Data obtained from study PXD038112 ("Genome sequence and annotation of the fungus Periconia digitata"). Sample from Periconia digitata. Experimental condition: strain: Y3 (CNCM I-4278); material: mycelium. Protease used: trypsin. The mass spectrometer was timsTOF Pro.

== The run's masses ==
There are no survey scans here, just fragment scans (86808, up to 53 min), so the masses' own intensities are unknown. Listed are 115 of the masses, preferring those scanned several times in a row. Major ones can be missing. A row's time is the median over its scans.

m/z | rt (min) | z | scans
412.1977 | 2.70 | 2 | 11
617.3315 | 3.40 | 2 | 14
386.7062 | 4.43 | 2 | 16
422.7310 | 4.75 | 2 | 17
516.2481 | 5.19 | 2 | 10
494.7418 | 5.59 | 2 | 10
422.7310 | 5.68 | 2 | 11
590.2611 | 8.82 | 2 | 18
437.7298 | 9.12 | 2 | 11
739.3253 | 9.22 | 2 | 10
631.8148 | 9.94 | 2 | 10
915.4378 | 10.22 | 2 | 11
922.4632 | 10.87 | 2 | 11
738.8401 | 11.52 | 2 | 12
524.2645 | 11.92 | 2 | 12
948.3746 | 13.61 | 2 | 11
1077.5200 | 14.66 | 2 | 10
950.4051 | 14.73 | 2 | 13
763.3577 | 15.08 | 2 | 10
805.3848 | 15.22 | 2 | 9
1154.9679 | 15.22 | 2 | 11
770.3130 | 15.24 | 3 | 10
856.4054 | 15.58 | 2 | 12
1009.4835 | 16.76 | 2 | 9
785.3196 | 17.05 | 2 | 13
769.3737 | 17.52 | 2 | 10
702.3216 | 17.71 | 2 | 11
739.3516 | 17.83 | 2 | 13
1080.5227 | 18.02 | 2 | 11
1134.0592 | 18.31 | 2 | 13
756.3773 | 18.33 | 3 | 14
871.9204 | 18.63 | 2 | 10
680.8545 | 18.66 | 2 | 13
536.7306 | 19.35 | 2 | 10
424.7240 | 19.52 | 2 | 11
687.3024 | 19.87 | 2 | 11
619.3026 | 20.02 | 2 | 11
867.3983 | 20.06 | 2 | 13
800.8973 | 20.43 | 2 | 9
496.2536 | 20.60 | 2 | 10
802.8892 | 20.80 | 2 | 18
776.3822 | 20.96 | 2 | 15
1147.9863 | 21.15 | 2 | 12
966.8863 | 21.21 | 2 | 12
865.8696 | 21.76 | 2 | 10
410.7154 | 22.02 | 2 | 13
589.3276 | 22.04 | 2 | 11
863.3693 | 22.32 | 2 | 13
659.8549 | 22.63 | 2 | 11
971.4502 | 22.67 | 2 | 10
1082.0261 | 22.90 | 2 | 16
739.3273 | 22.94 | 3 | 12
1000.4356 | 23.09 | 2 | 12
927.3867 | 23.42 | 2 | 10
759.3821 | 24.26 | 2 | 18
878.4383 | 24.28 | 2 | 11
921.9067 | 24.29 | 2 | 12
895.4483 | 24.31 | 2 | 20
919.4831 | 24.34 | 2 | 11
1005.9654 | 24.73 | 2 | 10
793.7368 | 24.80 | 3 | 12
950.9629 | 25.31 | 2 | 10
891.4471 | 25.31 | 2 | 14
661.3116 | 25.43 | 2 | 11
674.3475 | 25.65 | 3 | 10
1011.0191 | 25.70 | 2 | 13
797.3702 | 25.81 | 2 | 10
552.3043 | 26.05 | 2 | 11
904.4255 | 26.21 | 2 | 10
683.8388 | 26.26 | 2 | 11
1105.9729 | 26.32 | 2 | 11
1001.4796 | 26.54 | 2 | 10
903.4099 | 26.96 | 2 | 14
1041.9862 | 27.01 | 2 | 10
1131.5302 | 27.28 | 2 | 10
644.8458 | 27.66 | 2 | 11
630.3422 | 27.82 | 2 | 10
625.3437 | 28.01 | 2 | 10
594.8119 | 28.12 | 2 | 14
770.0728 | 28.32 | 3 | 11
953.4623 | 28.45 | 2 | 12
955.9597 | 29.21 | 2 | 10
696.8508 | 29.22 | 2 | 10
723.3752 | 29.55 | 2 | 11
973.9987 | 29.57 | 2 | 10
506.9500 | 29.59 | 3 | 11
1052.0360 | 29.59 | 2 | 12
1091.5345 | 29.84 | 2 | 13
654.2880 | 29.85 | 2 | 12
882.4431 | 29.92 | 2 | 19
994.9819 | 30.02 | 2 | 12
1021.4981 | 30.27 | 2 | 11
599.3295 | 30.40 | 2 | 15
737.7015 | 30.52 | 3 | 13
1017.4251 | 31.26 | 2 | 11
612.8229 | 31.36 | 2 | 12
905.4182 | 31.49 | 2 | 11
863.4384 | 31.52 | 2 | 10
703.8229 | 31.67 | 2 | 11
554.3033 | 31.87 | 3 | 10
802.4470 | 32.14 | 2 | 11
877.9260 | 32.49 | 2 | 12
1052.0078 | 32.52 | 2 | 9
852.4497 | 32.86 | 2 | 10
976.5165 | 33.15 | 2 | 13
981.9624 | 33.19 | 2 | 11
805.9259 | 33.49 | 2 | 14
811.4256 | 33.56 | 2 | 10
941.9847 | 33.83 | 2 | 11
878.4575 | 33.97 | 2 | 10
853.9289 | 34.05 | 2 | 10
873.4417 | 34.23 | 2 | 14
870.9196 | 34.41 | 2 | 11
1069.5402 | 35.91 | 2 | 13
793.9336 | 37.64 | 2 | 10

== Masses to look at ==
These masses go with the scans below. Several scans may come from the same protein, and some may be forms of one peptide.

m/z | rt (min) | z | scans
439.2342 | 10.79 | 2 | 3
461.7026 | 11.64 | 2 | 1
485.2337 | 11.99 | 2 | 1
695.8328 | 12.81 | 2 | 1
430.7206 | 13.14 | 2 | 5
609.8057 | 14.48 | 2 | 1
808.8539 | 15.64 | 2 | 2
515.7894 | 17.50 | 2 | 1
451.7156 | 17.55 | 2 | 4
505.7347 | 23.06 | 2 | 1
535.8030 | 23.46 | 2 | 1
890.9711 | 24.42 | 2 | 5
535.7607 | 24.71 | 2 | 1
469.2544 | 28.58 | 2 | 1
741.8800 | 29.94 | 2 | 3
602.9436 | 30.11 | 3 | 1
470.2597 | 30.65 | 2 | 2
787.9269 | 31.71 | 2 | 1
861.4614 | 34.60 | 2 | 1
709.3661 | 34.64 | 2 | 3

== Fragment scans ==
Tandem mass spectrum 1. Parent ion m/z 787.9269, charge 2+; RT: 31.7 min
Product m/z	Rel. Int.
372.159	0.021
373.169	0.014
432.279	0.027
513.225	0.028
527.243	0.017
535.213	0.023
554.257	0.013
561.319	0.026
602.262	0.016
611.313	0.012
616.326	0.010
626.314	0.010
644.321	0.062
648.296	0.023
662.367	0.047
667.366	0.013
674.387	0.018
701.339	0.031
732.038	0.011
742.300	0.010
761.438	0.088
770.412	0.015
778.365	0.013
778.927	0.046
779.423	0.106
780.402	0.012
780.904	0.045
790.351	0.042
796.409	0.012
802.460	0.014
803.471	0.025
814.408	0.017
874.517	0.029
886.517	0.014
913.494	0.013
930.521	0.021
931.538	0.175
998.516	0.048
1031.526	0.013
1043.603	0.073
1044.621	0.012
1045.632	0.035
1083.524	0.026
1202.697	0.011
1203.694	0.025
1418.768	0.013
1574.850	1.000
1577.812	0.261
Proposed sequence: VGSEGTLGLVTEATLK (near certain, 99%)
Marked peaks: 432.28 is y4, 561.32 is y5, 662.37 is y6, 761.44 is y7, 874.52 is y8, 931.54 is y9, 1044.62 is y10, 1202.70 is y12, 1418.77 is y14, 373.17 is b4, 644.32 is b7, 701.34 is b8, 913.49 is b10, 513.23 is b6-18, 626.31 is b7-18, 796.41 is b9-18, 616.33 is a7, 778.93 is parent-18(2+), 779.42 is parent-17(2+), 1574.85 is parent

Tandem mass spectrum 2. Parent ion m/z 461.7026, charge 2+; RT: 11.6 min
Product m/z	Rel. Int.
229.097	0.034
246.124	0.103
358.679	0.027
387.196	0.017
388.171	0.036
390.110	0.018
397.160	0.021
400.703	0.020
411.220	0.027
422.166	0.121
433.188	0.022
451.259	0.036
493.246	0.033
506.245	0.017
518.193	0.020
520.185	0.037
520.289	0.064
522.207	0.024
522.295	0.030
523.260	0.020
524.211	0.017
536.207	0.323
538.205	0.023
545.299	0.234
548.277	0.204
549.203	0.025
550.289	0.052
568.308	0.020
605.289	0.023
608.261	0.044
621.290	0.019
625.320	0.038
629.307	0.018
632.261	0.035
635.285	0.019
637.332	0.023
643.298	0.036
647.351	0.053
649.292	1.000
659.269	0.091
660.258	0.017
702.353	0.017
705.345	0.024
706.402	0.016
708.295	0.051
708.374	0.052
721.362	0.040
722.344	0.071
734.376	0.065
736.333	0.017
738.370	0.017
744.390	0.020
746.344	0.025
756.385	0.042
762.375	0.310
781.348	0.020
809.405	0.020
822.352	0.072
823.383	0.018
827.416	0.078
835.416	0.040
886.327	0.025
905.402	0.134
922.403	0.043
Proposed sequence: C(cam)LLNC(cam)DK (toss-up, 50%)
Marked peaks: 422.17 is y3, 536.21 is y4, 649.29 is y5, 762.38 is y6, 518.19 is y4-18, 632.26 is y5-17, 246.12 is a2, 390.11 is internal-NC(cam)D

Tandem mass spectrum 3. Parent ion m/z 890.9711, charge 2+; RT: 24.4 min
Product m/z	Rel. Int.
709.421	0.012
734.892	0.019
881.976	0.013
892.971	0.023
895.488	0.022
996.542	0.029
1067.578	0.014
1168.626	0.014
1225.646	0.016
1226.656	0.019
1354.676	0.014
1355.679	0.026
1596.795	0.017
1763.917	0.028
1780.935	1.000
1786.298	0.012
Proposed sequence: AIELEGTATGEHGVGLVK (very likely, 90%)
Marked peaks: 895.49 is y9, 996.54 is y10, 1067.58 is y11, 1168.63 is y12, 1225.65 is y13, 1354.68 is y14, 1780.94 is parent, 1226.66 is y13 M+1

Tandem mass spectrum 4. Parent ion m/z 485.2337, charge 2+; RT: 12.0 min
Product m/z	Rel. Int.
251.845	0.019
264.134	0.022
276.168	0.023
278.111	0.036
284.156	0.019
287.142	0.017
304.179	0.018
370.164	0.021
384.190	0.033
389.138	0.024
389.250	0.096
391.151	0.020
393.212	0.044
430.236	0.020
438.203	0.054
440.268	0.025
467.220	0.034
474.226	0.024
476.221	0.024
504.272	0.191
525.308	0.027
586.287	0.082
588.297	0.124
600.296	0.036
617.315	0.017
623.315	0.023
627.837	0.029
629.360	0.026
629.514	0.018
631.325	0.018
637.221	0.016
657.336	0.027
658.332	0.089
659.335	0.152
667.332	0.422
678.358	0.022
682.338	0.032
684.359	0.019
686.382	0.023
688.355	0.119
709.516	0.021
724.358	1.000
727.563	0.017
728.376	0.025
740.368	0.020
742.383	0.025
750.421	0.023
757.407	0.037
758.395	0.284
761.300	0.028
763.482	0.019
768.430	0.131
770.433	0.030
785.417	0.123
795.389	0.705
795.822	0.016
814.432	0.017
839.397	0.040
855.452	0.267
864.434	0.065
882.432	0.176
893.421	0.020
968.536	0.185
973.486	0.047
Proposed sequence: SSAGYDLTR (near certain, 99%)
Marked peaks: 276.17 is y2, 389.25 is y3, 504.27 is y4, 667.33 is y5, 724.36 is y6, 795.39 is y7, 882.43 is y8, 864.43 is y8-18, 476.22 is parent-18(2+)

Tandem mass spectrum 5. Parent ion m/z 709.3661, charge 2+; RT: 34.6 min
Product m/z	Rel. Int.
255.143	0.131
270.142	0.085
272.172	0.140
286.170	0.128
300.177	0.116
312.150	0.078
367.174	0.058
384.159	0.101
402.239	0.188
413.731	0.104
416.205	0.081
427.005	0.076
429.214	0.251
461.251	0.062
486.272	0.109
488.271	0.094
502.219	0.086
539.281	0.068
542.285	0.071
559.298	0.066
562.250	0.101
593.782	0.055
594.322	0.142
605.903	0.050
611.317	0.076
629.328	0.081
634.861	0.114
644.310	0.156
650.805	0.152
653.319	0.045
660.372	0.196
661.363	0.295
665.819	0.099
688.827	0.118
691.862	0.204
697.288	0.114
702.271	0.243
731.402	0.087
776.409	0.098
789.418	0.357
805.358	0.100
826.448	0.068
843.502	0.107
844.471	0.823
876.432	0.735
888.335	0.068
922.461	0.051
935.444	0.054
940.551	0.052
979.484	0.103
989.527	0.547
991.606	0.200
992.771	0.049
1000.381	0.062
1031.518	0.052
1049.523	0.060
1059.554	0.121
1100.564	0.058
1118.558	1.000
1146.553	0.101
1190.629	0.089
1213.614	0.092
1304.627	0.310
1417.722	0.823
Proposed sequence: LWELSESLVGER (near certain, 99%)
Marked peaks: 660.37 is y6, 789.42 is y7, 876.43 is y8, 989.53 is y9, 1118.56 is y10, 1304.63 is y11, 429.21 is b3, 629.33 is b5, 1100.56 is y10-18, 644.31 is y11-17(2+), 611.32 is b5-18, 272.17 is a2, 1417.72 is parent

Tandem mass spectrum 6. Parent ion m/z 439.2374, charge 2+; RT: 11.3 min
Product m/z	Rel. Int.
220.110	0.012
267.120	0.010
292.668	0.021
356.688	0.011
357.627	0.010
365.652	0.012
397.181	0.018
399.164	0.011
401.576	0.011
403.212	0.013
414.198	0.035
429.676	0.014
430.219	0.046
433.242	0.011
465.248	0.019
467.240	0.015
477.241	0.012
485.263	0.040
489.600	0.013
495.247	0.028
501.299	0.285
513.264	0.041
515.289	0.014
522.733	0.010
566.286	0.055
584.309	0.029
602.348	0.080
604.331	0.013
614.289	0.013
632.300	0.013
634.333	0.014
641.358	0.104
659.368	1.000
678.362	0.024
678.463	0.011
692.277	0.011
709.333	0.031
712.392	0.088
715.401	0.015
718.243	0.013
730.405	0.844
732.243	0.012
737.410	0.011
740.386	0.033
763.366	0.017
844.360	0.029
Proposed sequence: FAGTPSAVK (near certain, 99%)
Marked peaks: 501.30 is y5, 602.35 is y6, 659.37 is y7, 730.41 is y8, 632.30 is b7, 641.36 is y7-18, 712.39 is y8-18, 614.29 is b7-18

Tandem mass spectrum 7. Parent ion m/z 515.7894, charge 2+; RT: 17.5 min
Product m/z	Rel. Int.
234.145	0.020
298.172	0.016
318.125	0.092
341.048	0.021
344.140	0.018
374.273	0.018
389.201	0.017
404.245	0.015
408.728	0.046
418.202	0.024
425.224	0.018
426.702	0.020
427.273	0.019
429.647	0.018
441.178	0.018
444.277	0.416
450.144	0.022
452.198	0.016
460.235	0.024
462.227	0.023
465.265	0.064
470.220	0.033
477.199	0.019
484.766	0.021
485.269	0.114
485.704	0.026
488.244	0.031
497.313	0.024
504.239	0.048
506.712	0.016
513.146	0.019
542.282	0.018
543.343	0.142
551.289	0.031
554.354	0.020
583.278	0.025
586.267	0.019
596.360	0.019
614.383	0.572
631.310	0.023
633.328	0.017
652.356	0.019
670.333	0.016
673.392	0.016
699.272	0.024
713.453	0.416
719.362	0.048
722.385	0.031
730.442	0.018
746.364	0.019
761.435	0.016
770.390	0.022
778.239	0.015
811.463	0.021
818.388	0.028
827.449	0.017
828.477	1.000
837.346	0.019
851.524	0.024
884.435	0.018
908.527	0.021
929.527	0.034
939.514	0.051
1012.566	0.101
Proposed sequence: TTDVAVPISK (near certain, 99%)
Marked peaks: 234.15 is y2, 444.28 is y4, 543.34 is y5, 614.38 is y6, 713.45 is y7, 828.48 is y8, 929.53 is y9, 465.27 is y9(2+), 318.13 is b3, 811.46 is y8-17, 470.22 is b5-18, 298.17 is internal-PIS

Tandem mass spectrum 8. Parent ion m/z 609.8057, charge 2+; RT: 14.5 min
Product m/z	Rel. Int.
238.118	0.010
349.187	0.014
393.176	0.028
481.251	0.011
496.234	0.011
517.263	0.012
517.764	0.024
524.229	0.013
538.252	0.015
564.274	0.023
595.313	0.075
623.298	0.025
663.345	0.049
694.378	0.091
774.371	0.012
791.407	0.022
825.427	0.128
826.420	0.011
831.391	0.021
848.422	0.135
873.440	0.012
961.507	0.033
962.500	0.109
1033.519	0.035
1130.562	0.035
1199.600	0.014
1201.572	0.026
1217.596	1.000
Proposed sequence: EQIGQVQSMAK (near certain, 99%)
Marked peaks: 349.19 is y3, 564.27 is y5, 663.35 is y6, 791.41 is y7, 848.42 is y8, 961.51 is y9, 481.25 is y9(2+), 774.37 is y7-17, 831.39 is y8-17, 538.25 is b5-18
Likely also present: SPAHMVFVSSR (2+, m/z 609.30): 595.31 is y5, 694.38 is y6, 825.43 is y7, 1033.52 is y9, 1130.56 is y10

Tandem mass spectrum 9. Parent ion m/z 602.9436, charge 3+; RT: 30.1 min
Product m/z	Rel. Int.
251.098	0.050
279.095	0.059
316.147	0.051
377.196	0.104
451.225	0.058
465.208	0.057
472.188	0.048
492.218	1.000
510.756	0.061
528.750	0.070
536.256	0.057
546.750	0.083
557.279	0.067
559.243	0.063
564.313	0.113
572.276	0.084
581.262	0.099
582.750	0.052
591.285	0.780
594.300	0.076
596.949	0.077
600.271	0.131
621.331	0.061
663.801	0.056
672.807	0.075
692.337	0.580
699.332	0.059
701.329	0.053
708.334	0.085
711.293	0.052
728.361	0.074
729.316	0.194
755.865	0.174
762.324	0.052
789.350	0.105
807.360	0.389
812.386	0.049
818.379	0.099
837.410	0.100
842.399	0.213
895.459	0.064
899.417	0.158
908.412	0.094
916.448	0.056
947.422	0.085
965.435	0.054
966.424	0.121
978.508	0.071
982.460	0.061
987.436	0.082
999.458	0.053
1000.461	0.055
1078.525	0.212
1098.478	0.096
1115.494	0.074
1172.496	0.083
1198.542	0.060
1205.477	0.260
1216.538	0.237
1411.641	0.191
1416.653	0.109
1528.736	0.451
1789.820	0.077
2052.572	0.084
Proposed sequence: DYLAHELGTDTVDAMR (near certain, 99%)
Marked peaks: 377.20 is y3, 492.22 is y4, 591.29 is y5, 692.34 is y6, 807.36 is y7, 908.41 is y8, 965.44 is y9, 1078.53 is y10, 672.81 is y12(2+), 708.33 is y13(2+), 1528.74 is y14, 279.10 is b2, 600.27 is b5, 729.32 is b6, 842.40 is b7, 899.42 is b8, 1000.46 is b9, 1115.49 is b10, 1216.54 is b11, 789.35 is y7-18, 947.42 is y9-18, 663.80 is y12-18(2+), 699.33 is y13-18(2+), 755.87 is y14-18(2+), 837.41 is y15-18(2+), 711.29 is b6-18, 982.46 is b9-18, 1198.54 is b11-18, 251.10 is a2, 572.28 is a5, 596.95 is parent-18(3+), 316.15 is internal-DTV, 451.23 is internal-LAHE

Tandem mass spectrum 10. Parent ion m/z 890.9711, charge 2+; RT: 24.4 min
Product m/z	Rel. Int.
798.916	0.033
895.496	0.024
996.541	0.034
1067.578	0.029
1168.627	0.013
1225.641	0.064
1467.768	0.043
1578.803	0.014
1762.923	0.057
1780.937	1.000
Same precursor as scan 3 and at about the same time. Recurring here: that scan's y9, y10, y11, y12 and y13.
Proposed sequence: AIELEGTATGEHGVGLVK (very likely, 90%)
Marked peaks: 895.50 is y9, 996.54 is y10, 1067.58 is y11, 1168.63 is y12, 1225.64 is y13, 1467.77 is y15, 798.92 is y16(2+), 1578.80 is y16-18, 1780.94 is parent

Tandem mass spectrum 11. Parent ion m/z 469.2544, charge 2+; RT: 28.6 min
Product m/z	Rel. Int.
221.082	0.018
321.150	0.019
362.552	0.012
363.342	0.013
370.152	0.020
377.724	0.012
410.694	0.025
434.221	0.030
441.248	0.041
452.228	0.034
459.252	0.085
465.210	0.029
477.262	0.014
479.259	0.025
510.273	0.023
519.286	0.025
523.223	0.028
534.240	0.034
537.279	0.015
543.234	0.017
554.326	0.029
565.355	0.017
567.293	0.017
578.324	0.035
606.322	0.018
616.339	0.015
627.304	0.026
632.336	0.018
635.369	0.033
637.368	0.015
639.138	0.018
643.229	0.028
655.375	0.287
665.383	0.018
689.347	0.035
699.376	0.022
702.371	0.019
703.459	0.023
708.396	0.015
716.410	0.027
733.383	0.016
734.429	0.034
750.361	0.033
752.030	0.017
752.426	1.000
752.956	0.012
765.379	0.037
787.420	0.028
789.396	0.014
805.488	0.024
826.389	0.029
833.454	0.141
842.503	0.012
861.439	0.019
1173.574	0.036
Proposed sequence: NAPTLFFK (near certain, 99%)
Marked peaks: 441.25 is y3, 554.33 is y4, 655.38 is y5, 752.43 is y6, 637.37 is y5-18, 734.43 is y6-18, 479.26 is b5-18, 627.30 is b6-17

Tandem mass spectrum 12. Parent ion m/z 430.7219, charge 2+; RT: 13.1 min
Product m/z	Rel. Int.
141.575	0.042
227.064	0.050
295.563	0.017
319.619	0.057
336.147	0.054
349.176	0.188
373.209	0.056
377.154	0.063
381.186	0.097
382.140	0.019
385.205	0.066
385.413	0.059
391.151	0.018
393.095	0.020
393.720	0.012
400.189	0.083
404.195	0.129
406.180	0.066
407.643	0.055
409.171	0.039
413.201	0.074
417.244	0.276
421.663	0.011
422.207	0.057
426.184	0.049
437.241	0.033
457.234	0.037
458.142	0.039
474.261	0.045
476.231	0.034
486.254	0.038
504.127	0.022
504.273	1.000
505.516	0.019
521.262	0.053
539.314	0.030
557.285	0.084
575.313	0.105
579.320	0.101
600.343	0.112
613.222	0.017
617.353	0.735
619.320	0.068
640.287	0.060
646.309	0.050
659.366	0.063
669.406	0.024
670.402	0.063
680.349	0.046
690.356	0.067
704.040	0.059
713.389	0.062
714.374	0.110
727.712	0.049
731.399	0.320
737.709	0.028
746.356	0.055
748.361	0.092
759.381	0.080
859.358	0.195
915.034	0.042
Proposed sequence: ENLSLER (very likely, 95%)
Marked peaks: 417.24 is y3, 504.27 is y4, 617.35 is y5, 731.40 is y6, 557.29 is b5, 486.25 is y4-18, 600.34 is y5-17, 713.39 is y6-18, 714.37 is y6-17, 227.06 is b2-17, 422.21 is parent-17(2+)

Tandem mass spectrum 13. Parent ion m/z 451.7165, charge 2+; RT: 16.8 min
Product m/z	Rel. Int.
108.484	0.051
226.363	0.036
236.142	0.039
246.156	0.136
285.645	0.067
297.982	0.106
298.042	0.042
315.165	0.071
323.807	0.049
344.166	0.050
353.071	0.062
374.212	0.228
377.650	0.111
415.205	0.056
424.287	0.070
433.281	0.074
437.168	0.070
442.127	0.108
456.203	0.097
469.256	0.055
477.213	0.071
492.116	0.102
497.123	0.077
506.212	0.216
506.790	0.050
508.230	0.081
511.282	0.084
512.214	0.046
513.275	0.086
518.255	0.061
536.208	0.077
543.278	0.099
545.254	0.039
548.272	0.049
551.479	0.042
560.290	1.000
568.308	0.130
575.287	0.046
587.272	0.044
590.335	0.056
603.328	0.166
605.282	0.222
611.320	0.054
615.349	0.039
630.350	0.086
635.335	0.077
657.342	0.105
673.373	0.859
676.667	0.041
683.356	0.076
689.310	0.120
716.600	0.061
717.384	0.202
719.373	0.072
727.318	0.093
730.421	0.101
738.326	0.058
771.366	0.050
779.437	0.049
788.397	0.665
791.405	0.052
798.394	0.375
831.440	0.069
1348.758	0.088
Proposed sequence: NDLWQAR (likely, 80%)
Marked peaks: 246.16 is y2, 374.21 is y3, 560.29 is y4, 673.37 is y5, 788.40 is y6, 771.37 is y6-17, 512.21 is b4-17, 315.17 is a3

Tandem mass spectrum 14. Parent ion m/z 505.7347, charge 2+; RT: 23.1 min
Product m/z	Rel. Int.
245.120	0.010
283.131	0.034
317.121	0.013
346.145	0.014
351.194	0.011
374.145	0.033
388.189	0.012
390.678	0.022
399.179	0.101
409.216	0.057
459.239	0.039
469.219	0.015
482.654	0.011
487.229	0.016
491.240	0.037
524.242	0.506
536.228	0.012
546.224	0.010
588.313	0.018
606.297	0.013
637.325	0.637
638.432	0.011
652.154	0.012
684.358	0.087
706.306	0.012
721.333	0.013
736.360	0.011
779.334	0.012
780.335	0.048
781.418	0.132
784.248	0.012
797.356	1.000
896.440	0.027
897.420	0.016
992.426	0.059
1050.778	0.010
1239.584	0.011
Proposed sequence: GGVC(cam)IDFSR (near certain, 99%)
Marked peaks: 409.22 is y3, 524.24 is y4, 637.33 is y5, 797.36 is y6, 399.18 is y6(2+), 374.15 is b4, 487.23 is b5, 245.12 is y2-17, 780.34 is y6-17, 469.22 is b5-18

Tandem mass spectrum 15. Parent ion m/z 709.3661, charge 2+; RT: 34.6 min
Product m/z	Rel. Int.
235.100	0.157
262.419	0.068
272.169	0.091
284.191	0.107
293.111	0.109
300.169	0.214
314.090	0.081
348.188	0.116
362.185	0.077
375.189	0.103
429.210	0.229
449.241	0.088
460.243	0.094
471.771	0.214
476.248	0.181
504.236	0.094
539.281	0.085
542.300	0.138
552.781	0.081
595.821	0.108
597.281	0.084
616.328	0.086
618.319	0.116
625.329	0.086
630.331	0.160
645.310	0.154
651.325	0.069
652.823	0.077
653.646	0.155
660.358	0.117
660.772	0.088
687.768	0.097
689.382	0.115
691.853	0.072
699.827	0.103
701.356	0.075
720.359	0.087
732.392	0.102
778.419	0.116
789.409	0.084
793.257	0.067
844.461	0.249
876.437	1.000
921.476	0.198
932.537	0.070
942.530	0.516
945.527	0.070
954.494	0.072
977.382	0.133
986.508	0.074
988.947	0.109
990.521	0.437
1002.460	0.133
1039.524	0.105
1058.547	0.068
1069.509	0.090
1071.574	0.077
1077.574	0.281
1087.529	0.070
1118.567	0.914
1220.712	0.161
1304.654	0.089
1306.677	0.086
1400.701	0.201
Same precursor as scan 5 and at about the same time. Recurring here: that scan's b3, y6, y7, y8, y10 and y11.
Proposed sequence: LWELSESLVGER (near certain, 99%)
Marked peaks: 460.24 is y4, 660.36 is y6, 789.41 is y7, 876.44 is y8, 1118.57 is y10, 1304.65 is y11, 652.82 is y11(2+), 300.17 is b2, 429.21 is b3, 542.30 is b4, 1039.52 is b9-18, 272.17 is a2

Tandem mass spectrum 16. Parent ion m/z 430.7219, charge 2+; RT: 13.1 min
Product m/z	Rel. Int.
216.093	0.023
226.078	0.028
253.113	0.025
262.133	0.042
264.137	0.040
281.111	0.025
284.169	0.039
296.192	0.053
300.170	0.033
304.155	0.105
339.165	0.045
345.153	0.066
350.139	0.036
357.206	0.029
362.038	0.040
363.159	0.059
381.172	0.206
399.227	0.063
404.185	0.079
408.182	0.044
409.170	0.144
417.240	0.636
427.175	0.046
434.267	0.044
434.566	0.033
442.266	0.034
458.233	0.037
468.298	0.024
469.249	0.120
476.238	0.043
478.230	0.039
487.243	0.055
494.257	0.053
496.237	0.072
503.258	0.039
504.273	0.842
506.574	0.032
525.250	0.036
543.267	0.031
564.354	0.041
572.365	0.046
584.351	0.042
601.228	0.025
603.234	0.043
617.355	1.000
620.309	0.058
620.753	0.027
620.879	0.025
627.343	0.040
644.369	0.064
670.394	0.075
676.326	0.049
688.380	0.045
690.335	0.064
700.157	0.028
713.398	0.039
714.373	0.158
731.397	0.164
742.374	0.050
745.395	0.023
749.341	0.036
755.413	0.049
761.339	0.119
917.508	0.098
Same precursor as scan 12 and at about the same time. Recurring here: that scan's y3, y4, y5 and y6.
Proposed sequence: ENLSLER (likely, 70%)
Marked peaks: 417.24 is y3, 504.27 is y4, 617.36 is y5, 731.40 is y6, 487.24 is y4-17, 713.40 is y6-18, 714.37 is y6-17, 357.21 is y6-18(2+), 226.08 is b2-18, 339.17 is b3-18, 427.18 is b4-17

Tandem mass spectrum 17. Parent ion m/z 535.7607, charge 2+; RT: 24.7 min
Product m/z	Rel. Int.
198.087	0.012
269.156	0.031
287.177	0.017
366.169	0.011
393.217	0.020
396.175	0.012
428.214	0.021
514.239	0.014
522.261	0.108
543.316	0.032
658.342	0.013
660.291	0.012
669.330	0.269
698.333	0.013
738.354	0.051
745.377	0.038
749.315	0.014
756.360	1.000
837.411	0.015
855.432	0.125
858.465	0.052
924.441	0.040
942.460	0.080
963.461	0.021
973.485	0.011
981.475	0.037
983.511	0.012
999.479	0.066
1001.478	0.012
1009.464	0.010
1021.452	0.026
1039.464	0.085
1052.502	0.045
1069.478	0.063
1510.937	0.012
Proposed sequence: AGSVSFEFAR (near certain, 99%)
Marked peaks: 393.22 is y3, 522.26 is y4, 669.33 is y5, 756.36 is y6, 855.43 is y7, 428.21 is y7(2+), 942.46 is y8, 999.48 is y9, 738.35 is y6-18, 837.41 is y7-18, 924.44 is y8-18, 981.48 is y9-18, 198.09 is b3-18, 660.29 is b7-18

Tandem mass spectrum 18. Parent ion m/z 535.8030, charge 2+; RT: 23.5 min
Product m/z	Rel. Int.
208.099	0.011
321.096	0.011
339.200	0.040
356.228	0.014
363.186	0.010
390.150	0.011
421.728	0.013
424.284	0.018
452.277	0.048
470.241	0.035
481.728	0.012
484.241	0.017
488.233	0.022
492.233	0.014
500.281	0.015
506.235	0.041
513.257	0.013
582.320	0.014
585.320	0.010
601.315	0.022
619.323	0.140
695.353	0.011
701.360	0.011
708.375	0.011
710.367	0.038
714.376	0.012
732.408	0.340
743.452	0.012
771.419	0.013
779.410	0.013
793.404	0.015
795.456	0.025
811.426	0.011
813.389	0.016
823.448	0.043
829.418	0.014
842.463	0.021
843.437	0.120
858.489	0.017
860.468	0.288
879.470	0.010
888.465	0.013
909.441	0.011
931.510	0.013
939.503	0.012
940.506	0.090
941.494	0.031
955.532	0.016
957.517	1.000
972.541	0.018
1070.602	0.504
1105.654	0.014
Proposed sequence: LPQIIEETK (near certain, 99%)
Marked peaks: 619.32 is y5, 732.41 is y6, 860.47 is y7, 957.52 is y8, 339.20 is b3, 823.45 is b7, 488.23 is y4-18, 601.32 is y5-18, 842.46 is y7-18, 843.44 is y7-17, 421.73 is y7-18(2+), 939.50 is y8-18, 795.46 is a7, 1070.60 is parent, 710.37 is internal-PQIIEE

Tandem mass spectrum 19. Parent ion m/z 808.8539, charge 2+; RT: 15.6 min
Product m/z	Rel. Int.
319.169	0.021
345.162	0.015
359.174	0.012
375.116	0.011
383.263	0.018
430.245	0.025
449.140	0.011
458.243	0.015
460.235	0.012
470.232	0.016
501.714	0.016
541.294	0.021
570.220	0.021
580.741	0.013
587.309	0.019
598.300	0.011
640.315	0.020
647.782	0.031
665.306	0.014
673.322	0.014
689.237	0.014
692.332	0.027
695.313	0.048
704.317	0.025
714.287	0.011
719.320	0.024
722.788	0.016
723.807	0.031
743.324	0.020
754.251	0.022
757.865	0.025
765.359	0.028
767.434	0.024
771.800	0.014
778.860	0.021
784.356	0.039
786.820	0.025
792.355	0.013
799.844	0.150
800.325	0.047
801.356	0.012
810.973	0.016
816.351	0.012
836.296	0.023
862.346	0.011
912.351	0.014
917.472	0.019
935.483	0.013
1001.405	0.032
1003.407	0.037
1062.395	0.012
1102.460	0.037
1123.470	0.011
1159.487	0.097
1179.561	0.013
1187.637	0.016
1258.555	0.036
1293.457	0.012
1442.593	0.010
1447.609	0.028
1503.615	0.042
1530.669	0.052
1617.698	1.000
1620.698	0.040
Proposed sequence: IGGMVGTGC(cam)SGTNSYR (near certain, 99%)
Marked peaks: 640.32 is y5, 784.36 is y7, 1001.41 is y9, 1102.46 is y10, 1159.49 is y11, 1258.56 is y12, 723.81 is y14(2+), 1503.62 is y15, 359.17 is b4, 458.24 is b5, 673.32 is b8, 1442.59 is b15, 743.32 is y15-18(2+), 598.30 is b7-18, 430.25 is a5, 799.84 is parent-18(2+)

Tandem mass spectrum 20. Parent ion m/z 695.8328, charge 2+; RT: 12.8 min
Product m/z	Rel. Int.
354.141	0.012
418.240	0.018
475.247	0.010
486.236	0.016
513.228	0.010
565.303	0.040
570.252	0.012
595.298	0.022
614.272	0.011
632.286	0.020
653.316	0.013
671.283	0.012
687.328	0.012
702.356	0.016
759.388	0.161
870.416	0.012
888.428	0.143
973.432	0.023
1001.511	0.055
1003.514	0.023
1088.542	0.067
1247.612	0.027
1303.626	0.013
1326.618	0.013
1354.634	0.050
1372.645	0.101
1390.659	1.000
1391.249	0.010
Proposed sequence: SGGTSLEGHFAATR (near certain, 99%)
Marked peaks: 418.24 is y4, 565.30 is y5, 759.39 is y7, 888.43 is y8, 1001.51 is y9, 1088.54 is y10, 595.30 is y11(2+), 1303.63 is y13, 632.29 is b7, 973.43 is b10, 870.42 is y8-18, 614.27 is b7-18, 687.33 is parent-17(2+), 1390.66 is parent

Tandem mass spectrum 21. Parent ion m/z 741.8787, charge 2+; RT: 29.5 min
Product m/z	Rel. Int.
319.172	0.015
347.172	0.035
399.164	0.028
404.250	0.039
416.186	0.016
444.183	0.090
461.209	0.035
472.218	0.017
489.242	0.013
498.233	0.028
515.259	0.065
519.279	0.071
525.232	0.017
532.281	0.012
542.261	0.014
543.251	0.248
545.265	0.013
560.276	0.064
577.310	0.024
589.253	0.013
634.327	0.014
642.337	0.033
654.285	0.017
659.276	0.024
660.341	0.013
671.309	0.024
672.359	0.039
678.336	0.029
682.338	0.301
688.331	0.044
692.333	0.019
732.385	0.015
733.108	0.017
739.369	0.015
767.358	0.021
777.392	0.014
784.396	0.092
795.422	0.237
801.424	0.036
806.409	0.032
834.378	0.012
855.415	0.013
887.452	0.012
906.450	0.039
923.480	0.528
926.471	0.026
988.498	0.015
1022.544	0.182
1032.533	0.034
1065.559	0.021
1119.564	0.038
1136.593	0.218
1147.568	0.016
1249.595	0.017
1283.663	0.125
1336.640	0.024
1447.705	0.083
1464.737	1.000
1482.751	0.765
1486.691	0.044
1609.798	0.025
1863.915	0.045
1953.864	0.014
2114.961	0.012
Proposed sequence: QAFNVQIYDSVAK (near certain, 99%)
Marked peaks: 404.25 is y4, 519.28 is y5, 682.34 is y6, 795.42 is y7, 923.48 is y8, 1022.54 is y9, 1136.59 is y10, 1283.66 is y11, 642.34 is y11(2+), 347.17 is b3, 461.21 is b4, 560.28 is b5, 688.33 is b6, 801.42 is b7, 1336.64 is b12, 906.45 is y8-17, 1119.56 is y10-17, 444.18 is b4-17, 543.25 is b5-17, 671.31 is b6-17, 784.40 is b7-17, 319.17 is a3, 660.34 is a6, 1482.75 is parent, 489.24 is internal-FNVQ

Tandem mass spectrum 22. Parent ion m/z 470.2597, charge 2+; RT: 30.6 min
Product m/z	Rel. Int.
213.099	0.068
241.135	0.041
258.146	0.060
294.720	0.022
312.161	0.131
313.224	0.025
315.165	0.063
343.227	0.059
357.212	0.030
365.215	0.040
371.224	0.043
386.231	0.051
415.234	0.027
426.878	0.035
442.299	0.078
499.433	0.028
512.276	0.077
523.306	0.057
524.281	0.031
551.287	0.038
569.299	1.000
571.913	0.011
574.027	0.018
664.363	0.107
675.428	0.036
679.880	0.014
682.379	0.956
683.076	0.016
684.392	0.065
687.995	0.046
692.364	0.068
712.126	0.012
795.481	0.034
Proposed sequence: SGLLGSIVGH (near certain, 99%)
Marked peaks: 213.10 is y2, 312.16 is y3, 512.28 is y5, 569.30 is y6, 682.38 is y7, 795.48 is y8, 258.15 is b3, 371.22 is b4, 551.29 is y6-18, 664.36 is y7-18, 357.21 is internal-GSIV

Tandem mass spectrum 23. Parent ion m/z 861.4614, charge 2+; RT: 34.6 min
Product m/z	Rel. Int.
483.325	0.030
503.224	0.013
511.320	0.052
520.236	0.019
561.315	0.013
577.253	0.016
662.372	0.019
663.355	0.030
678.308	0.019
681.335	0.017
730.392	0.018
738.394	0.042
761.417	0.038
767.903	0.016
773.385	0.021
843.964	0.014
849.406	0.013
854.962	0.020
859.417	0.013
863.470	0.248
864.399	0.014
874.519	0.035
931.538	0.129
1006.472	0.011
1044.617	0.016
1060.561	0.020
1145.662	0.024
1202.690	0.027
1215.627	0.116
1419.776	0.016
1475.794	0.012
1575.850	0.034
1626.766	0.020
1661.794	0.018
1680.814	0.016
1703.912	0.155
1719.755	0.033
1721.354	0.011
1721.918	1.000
Relative to scan 1, the neutral mass is about 147.07 Da heavier. Recurring here: scan 1's y5, y6, y8, y9, y10 and y12. Moved by the same mass: scan 1's b4 to 520.24 (b5 here), b10 to 1060.56 (b11 here).
Proposed sequence: FVGSEGTLGLVTEATLK (near certain, 99%)
Marked peaks: 561.32 is y5, 662.37 is y6, 874.52 is y8, 931.54 is y9, 1044.62 is y10, 1145.66 is y11, 1202.69 is y12, 1475.79 is y15, 738.39 is y15(2+), 520.24 is b5, 577.25 is b6, 678.31 is b7, 1060.56 is b11, 1575.85 is b16, 773.39 is b8-18, 1721.92 is parent

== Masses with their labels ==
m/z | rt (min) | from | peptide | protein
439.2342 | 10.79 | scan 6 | FAGTPSAVK | D-lactate dehydrogenase (cytochrome) (A0A9W4UQ13)
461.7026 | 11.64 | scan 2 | C(cam)LLNC(cam)DK (uncertain) | D-lactate dehydrogenase (cytochrome) (A0A9W4UQ13), if the peptide is right
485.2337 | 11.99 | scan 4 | SSAGYDLTR | D-lactate dehydrogenase (cytochrome) (A0A9W4UQ13)
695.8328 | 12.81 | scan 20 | SGGTSLEGHFAATR | D-lactate dehydrogenase (cytochrome) (A0A9W4UQ13)
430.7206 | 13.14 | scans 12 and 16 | ENLSLER | D-lactate dehydrogenase (cytochrome) (A0A9W4UQ13)
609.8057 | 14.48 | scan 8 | EQIGQVQSMAK | D-lactate dehydrogenase (cytochrome) (A0A9W4UQ13)
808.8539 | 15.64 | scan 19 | IGGMVGTGC(cam)SGTNSYR | D-lactate dehydrogenase (cytochrome) (A0A9W4UQ13)
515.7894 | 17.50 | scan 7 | TTDVAVPISK | D-lactate dehydrogenase (cytochrome) (A0A9W4UQ13)
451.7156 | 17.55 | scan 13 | NDLWQAR (uncertain) | D-lactate dehydrogenase (cytochrome) (A0A9W4UQ13), if the peptide is right
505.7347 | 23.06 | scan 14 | GGVC(cam)IDFSR | D-lactate dehydrogenase (cytochrome) (A0A9W4UQ13)
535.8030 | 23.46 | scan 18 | LPQIIEETK | D-lactate dehydrogenase (cytochrome) (A0A9W4UQ13)
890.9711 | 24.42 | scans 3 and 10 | AIELEGTATGEHGVGLVK | D-lactate dehydrogenase (cytochrome) (A0A9W4UQ13)
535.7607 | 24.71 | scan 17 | AGSVSFEFAR | D-lactate dehydrogenase (cytochrome) (A0A9W4UQ13)
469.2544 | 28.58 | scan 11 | NAPTLFFK | D-lactate dehydrogenase (cytochrome) (A0A9W4UQ13)
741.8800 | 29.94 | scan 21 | QAFNVQIYDSVAK | D-lactate dehydrogenase (cytochrome) (A0A9W4UQ13)
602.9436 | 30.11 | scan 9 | DYLAHELGTDTVDAMR | D-lactate dehydrogenase (cytochrome) (A0A9W4UQ13)
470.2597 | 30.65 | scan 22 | SGLLGSIVGH | D-lactate dehydrogenase (cytochrome) (A0A9W4UQ13)
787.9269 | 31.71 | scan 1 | VGSEGTLGLVTEATLK | D-lactate dehydrogenase (cytochrome) (A0A9W4UQ13)
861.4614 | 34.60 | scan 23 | FVGSEGTLGLVTEATLK | D-lactate dehydrogenase (cytochrome) (A0A9W4UQ13)
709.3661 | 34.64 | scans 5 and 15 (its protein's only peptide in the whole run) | LWELSESLVGER | Short-chain dehydrogenase (A0A9W4U8R8) (rests on one peptide)

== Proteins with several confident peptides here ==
- Scans 1, 3, 4, 6, 7, 8, 9, 10, 11, 12, 14, 17, 18, 19, 20, 21, 22 and 23: 17 peptides of D-lactate dehydrogenase (cytochrome) (PDIGIT_LOCUS12922, A0A9W4UQ13). These scans cover residues 41-53, 139-145, 197-219, 265-280, 310-318, 320-336, 397-424, 426-435, 468-486, 492-501, 533-550 and 552-567 of its 598 residues. Scans 2, 13 and 16 may belong here too.